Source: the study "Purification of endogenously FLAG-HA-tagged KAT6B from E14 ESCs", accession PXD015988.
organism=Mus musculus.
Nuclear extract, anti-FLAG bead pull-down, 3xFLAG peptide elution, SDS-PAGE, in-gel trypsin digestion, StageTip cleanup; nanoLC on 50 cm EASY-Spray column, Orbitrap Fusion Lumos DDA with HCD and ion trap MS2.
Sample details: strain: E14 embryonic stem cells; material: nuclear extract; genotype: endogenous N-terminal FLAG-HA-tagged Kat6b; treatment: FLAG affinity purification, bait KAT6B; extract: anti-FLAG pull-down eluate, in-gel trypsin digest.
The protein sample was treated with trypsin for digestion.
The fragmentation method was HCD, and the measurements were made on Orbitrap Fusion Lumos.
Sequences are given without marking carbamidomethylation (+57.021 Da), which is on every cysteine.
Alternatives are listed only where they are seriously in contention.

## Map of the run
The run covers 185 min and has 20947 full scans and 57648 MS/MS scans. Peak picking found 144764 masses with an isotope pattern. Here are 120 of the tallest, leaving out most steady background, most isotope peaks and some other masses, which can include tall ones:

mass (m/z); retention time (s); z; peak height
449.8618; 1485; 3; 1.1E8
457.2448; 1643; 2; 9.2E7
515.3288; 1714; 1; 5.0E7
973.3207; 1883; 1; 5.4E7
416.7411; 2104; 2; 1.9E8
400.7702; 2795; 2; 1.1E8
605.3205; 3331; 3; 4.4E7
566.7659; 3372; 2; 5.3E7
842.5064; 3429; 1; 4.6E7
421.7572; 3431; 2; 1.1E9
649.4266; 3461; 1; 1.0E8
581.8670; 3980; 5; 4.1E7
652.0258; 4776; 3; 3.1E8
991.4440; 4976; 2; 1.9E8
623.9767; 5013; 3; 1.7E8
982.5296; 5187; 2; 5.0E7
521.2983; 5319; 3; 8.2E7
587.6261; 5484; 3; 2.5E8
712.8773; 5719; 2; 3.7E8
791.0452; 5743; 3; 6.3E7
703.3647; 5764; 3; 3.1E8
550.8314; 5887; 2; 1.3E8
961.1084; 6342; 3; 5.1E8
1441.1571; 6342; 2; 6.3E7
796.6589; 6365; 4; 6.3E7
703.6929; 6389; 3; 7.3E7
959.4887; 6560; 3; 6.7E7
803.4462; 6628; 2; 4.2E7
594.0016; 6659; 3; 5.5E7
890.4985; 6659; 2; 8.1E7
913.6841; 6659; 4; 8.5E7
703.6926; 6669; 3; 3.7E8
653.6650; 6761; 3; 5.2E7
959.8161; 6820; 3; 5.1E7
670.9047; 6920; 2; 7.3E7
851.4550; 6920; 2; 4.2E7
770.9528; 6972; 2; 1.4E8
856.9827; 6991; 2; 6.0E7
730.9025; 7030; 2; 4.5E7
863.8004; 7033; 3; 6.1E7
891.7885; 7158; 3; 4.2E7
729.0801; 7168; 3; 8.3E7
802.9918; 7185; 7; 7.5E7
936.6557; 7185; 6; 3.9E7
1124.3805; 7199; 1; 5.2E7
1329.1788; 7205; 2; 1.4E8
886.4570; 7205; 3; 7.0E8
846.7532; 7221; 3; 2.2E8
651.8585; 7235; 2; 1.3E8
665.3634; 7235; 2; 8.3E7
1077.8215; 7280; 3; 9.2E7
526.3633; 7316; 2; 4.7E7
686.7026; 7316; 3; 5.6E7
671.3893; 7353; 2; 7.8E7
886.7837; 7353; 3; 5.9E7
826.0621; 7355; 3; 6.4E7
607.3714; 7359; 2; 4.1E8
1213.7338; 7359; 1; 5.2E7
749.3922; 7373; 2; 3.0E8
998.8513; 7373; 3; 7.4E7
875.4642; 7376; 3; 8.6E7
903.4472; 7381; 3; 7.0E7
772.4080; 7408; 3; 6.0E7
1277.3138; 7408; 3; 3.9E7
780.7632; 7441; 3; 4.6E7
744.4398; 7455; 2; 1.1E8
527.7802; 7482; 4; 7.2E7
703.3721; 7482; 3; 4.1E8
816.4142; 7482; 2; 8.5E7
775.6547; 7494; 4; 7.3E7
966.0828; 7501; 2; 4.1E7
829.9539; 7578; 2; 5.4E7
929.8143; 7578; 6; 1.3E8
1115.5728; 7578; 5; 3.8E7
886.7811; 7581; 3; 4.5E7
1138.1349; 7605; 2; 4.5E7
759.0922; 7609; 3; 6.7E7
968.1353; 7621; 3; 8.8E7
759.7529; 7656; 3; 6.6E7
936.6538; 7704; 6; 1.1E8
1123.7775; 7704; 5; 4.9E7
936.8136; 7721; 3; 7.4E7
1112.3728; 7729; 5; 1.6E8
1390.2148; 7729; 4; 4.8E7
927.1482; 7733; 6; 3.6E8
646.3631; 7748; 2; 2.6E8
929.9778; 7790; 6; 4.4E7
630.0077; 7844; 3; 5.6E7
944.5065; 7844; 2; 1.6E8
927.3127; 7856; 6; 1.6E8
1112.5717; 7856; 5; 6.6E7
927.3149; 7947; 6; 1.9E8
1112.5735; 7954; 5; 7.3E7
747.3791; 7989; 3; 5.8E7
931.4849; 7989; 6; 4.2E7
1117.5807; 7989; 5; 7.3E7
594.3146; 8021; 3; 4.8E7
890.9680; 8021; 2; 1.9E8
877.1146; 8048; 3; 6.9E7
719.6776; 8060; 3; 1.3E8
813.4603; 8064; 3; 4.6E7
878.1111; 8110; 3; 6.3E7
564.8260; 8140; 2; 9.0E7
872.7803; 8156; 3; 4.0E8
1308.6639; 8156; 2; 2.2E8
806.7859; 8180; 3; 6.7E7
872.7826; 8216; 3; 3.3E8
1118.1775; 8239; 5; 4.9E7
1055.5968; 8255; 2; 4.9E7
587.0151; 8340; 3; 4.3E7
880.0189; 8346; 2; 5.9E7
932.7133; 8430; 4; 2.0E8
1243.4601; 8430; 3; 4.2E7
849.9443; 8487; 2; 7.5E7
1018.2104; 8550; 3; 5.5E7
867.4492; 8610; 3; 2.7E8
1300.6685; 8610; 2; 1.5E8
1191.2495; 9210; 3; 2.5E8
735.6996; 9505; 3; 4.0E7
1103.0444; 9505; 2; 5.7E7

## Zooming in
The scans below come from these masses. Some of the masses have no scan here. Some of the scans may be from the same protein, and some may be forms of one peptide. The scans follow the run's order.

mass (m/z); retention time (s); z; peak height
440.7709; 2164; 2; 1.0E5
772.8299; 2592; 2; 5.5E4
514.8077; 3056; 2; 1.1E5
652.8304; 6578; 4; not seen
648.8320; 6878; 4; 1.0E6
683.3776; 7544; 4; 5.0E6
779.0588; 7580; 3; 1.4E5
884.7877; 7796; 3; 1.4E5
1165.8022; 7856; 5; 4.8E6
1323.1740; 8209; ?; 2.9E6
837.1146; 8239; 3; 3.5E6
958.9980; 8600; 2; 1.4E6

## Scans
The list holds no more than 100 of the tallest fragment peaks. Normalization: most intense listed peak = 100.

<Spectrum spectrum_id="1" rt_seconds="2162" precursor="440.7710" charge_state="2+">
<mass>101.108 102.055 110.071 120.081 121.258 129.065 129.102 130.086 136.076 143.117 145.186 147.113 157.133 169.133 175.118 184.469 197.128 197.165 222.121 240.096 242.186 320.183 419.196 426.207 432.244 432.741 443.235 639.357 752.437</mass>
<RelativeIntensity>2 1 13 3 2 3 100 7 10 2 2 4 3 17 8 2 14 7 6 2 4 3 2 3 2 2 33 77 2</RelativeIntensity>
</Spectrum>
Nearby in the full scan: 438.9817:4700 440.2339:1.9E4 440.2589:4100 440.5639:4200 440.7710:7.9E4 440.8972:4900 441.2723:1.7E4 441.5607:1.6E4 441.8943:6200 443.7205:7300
Best hit: KIPVPGNR
Confidence: very strong
Other contenders: none
Assigned peaks:
101.11 → a1
169.13 → internal PV-CO
175.12 → y1
197.13 → internal PV
222.12 → y4 2+
242.19 → b2
320.18 → y6 2+
426.21 → y4-NH3
443.24 → y4
639.36 → y6
752.44 → y7

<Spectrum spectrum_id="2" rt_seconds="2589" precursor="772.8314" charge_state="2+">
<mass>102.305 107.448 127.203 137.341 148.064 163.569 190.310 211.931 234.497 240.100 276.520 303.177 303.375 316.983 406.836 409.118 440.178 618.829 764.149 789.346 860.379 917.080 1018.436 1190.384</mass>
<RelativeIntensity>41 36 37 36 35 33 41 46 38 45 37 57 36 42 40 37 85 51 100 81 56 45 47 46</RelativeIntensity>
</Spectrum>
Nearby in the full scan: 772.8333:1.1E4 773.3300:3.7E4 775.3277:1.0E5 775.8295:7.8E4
Best hit: [Gln->pyro-Glu]-QAEQSSAAGQDGEAGR
Confidence: strong
Other contenders: none
Assigned peaks:
303.18 → y3
440.18 → b4
789.35 → y8
860.38 → y9
1018.44 → y11

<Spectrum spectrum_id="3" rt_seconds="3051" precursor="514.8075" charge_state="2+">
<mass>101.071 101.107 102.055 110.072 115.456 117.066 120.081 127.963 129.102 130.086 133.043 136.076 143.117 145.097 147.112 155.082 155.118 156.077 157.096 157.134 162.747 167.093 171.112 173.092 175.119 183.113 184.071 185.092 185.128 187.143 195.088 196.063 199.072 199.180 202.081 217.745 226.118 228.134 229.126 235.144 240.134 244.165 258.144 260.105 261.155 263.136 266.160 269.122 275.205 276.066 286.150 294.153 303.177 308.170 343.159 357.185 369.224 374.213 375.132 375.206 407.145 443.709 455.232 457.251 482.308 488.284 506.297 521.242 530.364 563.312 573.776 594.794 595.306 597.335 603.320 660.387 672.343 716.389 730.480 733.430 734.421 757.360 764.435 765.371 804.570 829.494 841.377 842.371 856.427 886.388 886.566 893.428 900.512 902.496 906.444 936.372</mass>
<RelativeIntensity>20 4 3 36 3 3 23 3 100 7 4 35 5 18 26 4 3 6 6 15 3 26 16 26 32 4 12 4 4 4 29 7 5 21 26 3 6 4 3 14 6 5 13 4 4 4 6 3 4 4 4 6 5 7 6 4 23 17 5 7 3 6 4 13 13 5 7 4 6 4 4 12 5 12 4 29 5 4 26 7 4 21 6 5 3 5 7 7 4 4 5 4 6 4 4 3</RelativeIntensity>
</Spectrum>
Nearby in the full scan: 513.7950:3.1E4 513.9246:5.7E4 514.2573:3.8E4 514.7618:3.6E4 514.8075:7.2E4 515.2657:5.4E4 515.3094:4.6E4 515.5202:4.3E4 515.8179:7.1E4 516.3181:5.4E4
Best hit: KALDLLNNK
Confidence: strong
Other contenders: none
Assigned peaks:
101.11 → a1
129.10 → y1-H2O
130.09 → y1-NH3
147.11 → y1
183.11 → b2-NH3
261.16 → y2
357.19 → y3-H2O
488.28 → y4
506.30 → p-NH3 2+
716.39 → y6
900.51 → y8

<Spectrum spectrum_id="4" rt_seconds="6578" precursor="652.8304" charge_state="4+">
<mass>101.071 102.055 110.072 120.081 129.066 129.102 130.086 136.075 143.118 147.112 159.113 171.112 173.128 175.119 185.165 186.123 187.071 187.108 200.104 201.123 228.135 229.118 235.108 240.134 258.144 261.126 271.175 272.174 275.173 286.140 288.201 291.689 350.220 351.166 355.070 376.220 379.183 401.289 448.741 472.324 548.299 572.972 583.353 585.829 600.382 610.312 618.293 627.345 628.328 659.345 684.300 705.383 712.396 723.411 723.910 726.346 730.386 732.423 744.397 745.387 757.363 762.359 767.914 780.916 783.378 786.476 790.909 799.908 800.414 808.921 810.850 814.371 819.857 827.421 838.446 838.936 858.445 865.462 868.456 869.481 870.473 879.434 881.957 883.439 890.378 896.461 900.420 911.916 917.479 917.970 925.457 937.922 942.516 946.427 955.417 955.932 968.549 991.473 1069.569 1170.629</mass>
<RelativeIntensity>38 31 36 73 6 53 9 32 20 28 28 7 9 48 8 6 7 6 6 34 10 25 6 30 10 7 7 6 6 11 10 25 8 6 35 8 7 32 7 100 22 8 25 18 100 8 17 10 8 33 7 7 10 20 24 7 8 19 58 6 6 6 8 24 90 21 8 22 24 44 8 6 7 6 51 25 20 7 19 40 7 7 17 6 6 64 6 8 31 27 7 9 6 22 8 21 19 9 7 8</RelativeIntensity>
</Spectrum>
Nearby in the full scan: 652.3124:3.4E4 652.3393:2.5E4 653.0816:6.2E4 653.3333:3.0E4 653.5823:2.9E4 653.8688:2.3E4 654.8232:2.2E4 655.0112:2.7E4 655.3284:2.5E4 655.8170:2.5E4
Best hit: EKEQLM[Oxidation]ASDDFGRDLASVQALLR
Confidence: very strong
Other contenders: none
Assigned peaks:
101.07 → immonium Q
102.06 → a1
120.08 → immonium F
175.12 → y1
240.13 → b2-H2O
258.14 → b2
271.18 → y2-NH3
288.20 → y2
379.18 → b6-H2O 2+
401.29 → y3
472.32 → y4
583.35 → y5-NH3
600.38 → y5
610.31 → b5-H2O
628.33 → b5
684.30 → b12 2+
723.41 → y13 2+
723.91 → y13 2+ isotope
757.36 → b6-H2O
780.92 → y14 2+
786.48 → y7
810.85 → b14-H2O 2+
819.86 → b14 2+
838.45 → y15 2+
881.96 → y16 2+
911.92 → b16 2+
917.48 → y17 2+
946.43 → b17-H2O 2+
955.42 → b17 2+

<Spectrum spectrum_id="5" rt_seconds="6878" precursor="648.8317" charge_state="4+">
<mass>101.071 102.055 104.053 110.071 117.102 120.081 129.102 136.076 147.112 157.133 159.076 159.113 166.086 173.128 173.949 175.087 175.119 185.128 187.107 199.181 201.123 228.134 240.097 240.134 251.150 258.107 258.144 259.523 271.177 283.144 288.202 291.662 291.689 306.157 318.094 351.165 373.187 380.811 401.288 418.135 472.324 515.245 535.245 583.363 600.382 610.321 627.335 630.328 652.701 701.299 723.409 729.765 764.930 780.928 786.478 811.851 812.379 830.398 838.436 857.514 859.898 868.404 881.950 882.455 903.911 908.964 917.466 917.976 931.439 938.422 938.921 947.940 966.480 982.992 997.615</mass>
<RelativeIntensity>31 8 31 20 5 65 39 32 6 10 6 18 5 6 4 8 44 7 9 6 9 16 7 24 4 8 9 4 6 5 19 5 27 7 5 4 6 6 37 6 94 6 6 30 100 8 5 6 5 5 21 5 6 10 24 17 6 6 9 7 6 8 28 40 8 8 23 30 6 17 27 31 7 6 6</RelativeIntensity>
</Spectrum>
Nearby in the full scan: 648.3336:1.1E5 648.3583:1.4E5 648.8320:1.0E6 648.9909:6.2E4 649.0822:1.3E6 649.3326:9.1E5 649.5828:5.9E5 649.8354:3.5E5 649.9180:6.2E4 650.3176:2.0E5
Against scan 4, the neutral mass is about 15.99 Da lighter. Recurring here: scan 4's y4, y5, y7, y13 2+, y14 2+, y15 2+, y16 2+ and y17 2+. Moved by the same mass, divided by the ion's charge: scan 4's b14 2+ to 811.85, b16 2+ to 903.91.
Best hit: EKEQLMASDDFGRDLASVQALLR
Confidence: very strong
Other contenders: none
Assigned peaks:
101.07 → immonium Q
102.06 → a1
104.05 → immonium M
120.08 → immonium F
157.13 → internal LA-CO
159.08 → internal AS
159.11 → internal SV-CO
175.12 → y1
185.13 → internal LA
187.11 → internal SV
228.13 → internal VQ
240.10 → internal EQ-H2O
240.13 → b2-H2O
258.11 → internal EQ
258.14 → b2
271.18 → y2-NH3
288.20 → y2
306.16 → b5-NH3 2+
318.09 → internal SDD
373.19 → internal QLM
401.29 → y3
472.32 → y4
515.25 → b4
583.36 → y5-NH3
600.38 → y5
610.32 → b5-H2O
723.41 → y13 2+
780.93 → y14 2+
786.48 → y7
811.85 → b14 2+
812.38 → b7-H2O
830.40 → b7
838.44 → y15 2+
857.51 → y8
859.90 → b15-NH3 2+
868.40 → b15 2+
881.95 → y16 2+
882.46 → y16 2+ isotope
903.91 → b16 2+
908.96 → y17-NH3 2+
917.47 → y17 2+
917.98 → y17 2+ isotope
938.42 → b17-H2O 2+
938.92 → b17-NH3 2+
982.99 → y18 2+

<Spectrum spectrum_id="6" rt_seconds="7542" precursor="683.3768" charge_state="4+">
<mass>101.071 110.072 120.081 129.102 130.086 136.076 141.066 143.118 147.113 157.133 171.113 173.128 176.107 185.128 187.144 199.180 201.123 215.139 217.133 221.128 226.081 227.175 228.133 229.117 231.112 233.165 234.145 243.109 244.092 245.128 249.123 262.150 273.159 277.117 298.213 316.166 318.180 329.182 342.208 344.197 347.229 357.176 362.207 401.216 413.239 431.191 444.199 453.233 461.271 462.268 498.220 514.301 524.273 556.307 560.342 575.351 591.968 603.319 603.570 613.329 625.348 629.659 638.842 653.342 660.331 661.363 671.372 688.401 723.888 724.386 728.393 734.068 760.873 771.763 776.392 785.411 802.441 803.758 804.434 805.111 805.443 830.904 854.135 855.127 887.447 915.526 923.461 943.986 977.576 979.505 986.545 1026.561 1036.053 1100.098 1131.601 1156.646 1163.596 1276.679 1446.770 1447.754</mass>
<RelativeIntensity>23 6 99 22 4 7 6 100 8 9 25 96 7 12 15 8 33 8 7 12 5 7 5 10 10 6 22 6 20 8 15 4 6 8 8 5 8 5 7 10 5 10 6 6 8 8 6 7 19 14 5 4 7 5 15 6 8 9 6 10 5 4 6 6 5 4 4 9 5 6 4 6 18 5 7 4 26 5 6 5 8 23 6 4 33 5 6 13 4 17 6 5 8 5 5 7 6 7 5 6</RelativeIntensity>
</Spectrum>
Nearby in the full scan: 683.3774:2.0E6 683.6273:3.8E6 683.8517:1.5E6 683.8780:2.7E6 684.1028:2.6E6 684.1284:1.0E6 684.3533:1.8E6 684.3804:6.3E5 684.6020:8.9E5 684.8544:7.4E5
Best hit: GLFTLFAGHLVKPFADTLNQVNISK
Confidence: very strong
Other contenders: none
Assigned peaks:
101.07 → immonium Q
110.07 → immonium H
120.08 → immonium F
129.10 → y1-H2O
130.09 → y1-NH3
143.12 → a2
147.11 → y1
171.11 → b2
234.15 → y2
316.17 → internal PFA
318.18 → b3
329.18 → internal TLN
344.20 → internal LFT-H2O
347.23 → y3
362.21 → internal LFT
401.22 → b4-H2O
431.19 → internal PFAD
461.27 → y4
514.30 → b5-H2O
560.34 → y5
661.36 → b6-H2O
671.37 → y6-NH3
688.40 → y6
723.89 → y13 2+
724.39 → b20 3+
785.41 → y7-NH3
802.44 → y7
805.11 → y22 3+
805.44 → y22 3+ isotope
854.14 → y23 3+
915.53 → y8
1026.56 → y19 2+
1100.10 → y20 2+
1131.60 → y10
1156.65 → b11
1446.77 → y13

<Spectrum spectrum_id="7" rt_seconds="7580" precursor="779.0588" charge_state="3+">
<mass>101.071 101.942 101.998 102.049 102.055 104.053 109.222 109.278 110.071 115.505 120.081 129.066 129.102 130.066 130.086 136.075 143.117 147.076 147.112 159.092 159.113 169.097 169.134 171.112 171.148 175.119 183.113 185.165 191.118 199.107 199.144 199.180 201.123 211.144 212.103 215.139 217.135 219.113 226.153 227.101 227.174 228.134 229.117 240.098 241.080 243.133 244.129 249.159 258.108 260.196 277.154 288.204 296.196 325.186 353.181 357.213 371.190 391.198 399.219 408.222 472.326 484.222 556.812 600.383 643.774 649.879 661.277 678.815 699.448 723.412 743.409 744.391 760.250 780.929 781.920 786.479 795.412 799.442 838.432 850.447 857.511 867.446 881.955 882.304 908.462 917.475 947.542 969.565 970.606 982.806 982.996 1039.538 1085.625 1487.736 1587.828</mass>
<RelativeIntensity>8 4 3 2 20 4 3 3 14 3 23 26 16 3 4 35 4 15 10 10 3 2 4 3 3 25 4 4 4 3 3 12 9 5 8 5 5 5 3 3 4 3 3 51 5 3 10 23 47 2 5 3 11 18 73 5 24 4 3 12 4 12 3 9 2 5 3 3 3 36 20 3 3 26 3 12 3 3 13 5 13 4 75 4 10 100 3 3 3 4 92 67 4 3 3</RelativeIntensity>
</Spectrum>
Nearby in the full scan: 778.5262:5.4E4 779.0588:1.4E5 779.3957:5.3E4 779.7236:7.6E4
Compared with scan 5, the neutral mass is about 257.14 Da lighter. Recurring here: that scan's y7, y8, y13 2+, y14 2+, y15 2+, y16 2+, y17 2+ and y18 2+. Shifted by that mass: scan 5's b4 to 258.11 (b2 here).
Best hit: EQLMASDDFGRDLASVQALLR
Confidence: very strong
Other contenders: none
Assigned peaks:
101.07 → immonium Q
102.06 → a1
104.05 → immonium M
120.08 → immonium F
175.12 → y1
199.18 → internal LL-CO
201.12 → internal DL-CO
227.17 → internal LL
228.13 → internal VQ
229.12 → internal DL
240.10 → b2-H2O
241.08 → b2-NH3
258.11 → b2
288.20 → y2
353.18 → b3-H2O
371.19 → b3
472.33 → y4
484.22 → b4-H2O
600.38 → y5
649.88 → y12 2+
699.45 → y6
723.41 → y13 2+
780.93 → y14 2+
786.48 → y7
838.43 → y15 2+
857.51 → y8
881.96 → y16 2+
908.46 → y17-H2O 2+
917.48 → y17 2+
970.61 → y9
983.00 → y18 2+
1039.54 → y19 2+
1085.63 → y10

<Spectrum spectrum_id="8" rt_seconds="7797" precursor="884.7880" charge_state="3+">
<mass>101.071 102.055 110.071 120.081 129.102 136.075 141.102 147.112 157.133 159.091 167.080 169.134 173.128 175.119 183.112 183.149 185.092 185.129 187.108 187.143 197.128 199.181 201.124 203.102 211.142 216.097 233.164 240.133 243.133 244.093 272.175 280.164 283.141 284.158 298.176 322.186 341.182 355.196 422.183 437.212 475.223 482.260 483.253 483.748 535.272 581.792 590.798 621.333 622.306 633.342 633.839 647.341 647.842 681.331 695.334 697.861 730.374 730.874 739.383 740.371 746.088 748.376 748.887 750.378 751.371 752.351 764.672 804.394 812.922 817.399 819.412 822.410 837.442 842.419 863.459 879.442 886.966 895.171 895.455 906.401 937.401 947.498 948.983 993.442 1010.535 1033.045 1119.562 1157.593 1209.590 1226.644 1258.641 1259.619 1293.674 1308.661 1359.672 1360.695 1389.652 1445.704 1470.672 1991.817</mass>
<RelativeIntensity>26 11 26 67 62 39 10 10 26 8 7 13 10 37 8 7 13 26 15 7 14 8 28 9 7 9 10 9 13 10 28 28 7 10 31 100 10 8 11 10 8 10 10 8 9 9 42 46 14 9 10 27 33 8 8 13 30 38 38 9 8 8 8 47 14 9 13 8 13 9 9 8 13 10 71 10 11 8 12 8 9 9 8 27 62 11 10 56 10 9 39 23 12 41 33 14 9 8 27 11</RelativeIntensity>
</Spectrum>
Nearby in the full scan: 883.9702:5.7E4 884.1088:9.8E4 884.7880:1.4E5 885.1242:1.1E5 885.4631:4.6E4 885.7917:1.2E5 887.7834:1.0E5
Best hit: KEELLSHQSQLTTFFLEALDFR
Confidence: strong
Other contenders: none
Assigned peaks:
101.07 → immonium Q
102.06 → immonium E
110.07 → immonium H
120.08 → immonium F
157.13 → internal AL-CO
173.13 → internal LS-CO
175.12 → y1
183.11 → internal LS-H2O
185.09 → b3-H2O 2+
185.13 → internal AL
201.12 → internal LS
203.10 → internal TT
216.10 → internal QS
240.13 → b2-H2O
243.13 → internal EL
298.18 → b5-H2O 2+
322.19 → y2
437.21 → y3
482.26 → b4-H2O
483.25 → b8 2+
581.79 → b10-H2O 2+
590.80 → b10 2+
621.33 → y5
647.34 → b11 2+
647.84 → b11 2+ isotope
697.86 → b12 2+
739.38 → b13-H2O 2+
750.38 → y6
812.92 → b14-H2O 2+
837.44 → b7
863.46 → y7
895.46 → b15 2+
947.50 → b8-H2O
1010.54 → y8
1157.59 → y9
1258.64 → y10
1293.67 → b11

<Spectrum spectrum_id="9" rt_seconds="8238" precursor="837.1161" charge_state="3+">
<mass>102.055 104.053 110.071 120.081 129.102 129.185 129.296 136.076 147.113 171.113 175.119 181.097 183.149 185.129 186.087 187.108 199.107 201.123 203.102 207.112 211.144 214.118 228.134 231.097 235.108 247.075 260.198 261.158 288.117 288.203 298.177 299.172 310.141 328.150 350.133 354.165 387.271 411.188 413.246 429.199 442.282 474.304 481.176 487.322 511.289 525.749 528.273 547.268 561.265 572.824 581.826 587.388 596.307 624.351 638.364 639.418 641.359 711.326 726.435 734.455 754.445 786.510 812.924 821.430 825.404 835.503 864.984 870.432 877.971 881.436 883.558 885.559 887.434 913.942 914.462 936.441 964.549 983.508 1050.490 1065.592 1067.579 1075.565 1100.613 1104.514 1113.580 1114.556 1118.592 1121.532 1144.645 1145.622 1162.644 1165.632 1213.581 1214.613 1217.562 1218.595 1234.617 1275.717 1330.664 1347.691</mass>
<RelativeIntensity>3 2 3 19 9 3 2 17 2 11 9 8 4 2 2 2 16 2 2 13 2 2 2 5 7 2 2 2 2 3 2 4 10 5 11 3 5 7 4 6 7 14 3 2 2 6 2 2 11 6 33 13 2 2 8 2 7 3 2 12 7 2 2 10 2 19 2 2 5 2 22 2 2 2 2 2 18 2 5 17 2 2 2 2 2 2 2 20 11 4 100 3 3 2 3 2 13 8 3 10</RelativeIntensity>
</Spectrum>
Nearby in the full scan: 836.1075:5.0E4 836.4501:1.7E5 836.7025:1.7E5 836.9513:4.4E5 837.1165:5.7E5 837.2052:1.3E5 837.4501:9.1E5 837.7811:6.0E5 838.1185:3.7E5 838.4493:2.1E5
Best hit: AYDMLDKVNALLPTETFISVIR
Confidence: very strong
Other contenders: none
Assigned peaks:
102.06 → immonium E
104.05 → immonium M
120.08 → immonium F
136.08 → immonium Y
171.11 → internal PT-CO
175.12 → y1
181.10 → internal PT-H2O
183.15 → internal LP-CO
185.13 → internal AL
186.09 → internal NA
187.11 → internal SV
199.11 → internal PT
201.12 → internal IS
203.10 → internal TE-CO
207.11 → a2
211.14 → internal LP
214.12 → internal VN
231.10 → internal TE
235.11 → b2
247.08 → internal DM
261.16 → internal FI
288.20 → y2
299.17 → internal NAL
310.14 → internal PTE-H2O
328.15 → internal PTE
350.13 → b3
387.27 → y3
429.20 → internal PTET
474.30 → y4
481.18 → b4
525.75 → b9 2+
561.27 → b10 2+
572.82 → y10-H2O 2+
581.83 → y10 2+
587.39 → y5
638.36 → y11 2+
734.46 → y6
835.50 → y7
936.44 → b8
964.55 → y8
1050.49 → b9
1065.59 → y9
1104.51 → b10-NH3
1121.53 → b10
1144.65 → y10-H2O
1145.62 → y10-NH3
1162.64 → y10
1234.62 → b11
1275.72 → y11
1330.66 → b12-NH3
1347.69 → b12

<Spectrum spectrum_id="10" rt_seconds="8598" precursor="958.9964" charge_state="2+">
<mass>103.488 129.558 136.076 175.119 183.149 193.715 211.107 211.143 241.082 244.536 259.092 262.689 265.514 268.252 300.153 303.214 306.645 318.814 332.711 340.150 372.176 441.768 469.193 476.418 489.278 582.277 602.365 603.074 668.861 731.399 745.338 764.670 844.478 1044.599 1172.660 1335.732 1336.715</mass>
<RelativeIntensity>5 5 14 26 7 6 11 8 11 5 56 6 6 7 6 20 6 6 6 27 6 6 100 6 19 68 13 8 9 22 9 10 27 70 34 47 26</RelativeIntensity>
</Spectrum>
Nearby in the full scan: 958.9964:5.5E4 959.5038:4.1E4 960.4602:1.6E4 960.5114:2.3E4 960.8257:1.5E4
Best hit: [Gln->pyro-Glu]-QVEELYQSLLELGEKR
Confidence: very strong
Other contenders: none
Assigned peaks:
136.08 → immonium Y
175.12 → y1
211.11 → b2
241.08 → internal EE-H2O
259.09 → internal EE
300.15 → internal ELG
303.21 → y2
340.15 → b3
372.18 → internal EEL
469.19 → b4
489.28 → y4
582.28 → b5
602.37 → y5
731.40 → y6
745.34 → b6
844.48 → y7
1044.60 → y9
1172.66 → y10
1335.73 → y11

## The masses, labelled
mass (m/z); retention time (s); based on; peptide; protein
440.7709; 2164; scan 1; KIPVPGNR; Pno1
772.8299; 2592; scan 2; [Gln->pyro-Glu]-QAEQSSAAGQDGEAGR; Pno1
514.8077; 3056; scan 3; KALDLLNNK; Heatr1
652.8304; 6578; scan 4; EKEQLM[Oxidation]ASDDFGRDLASVQALLR; Sptan1
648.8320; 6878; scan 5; EKEQLMASDDFGRDLASVQALLR; Sptan1
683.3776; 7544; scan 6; GLFTLFAGHLVKPFADTLNQVNISK; Heatr1
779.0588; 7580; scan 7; EQLMASDDFGRDLASVQALLR; Sptan1
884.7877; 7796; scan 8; KEELLSHQSQLTTFFLEALDFR; Heatr1
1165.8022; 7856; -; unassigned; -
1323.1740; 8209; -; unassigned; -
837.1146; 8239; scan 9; AYDMLDKVNALLPTETFISVIR; Heatr1
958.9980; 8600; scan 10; [Gln->pyro-Glu]-QVEELYQSLLELGEKR; Sptan1

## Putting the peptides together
- Scans 1 and 2: 2 peptides of RNA-binding protein PNO1 (Pno1, Q9CPS7). These scans cover residues 27-42 and 73-80 of its 248 residues.
- Scans 3, 6, 8 and 9: 4 peptides of HEAT repeat-containing protein 1 (Heatr1, G3X9B1). These scans cover residues 1583-1604, 1617-1625, 1856-1877 and 1948-1972 of its 2143 residues.
- Scans 4, 5, 7 and 10: 3 peptides of Spectrin alpha chain, non-erythrocytic 1 (Sptan1, P16546). These scans cover residues 273-295 and 1068-1083 of its 2472 residues.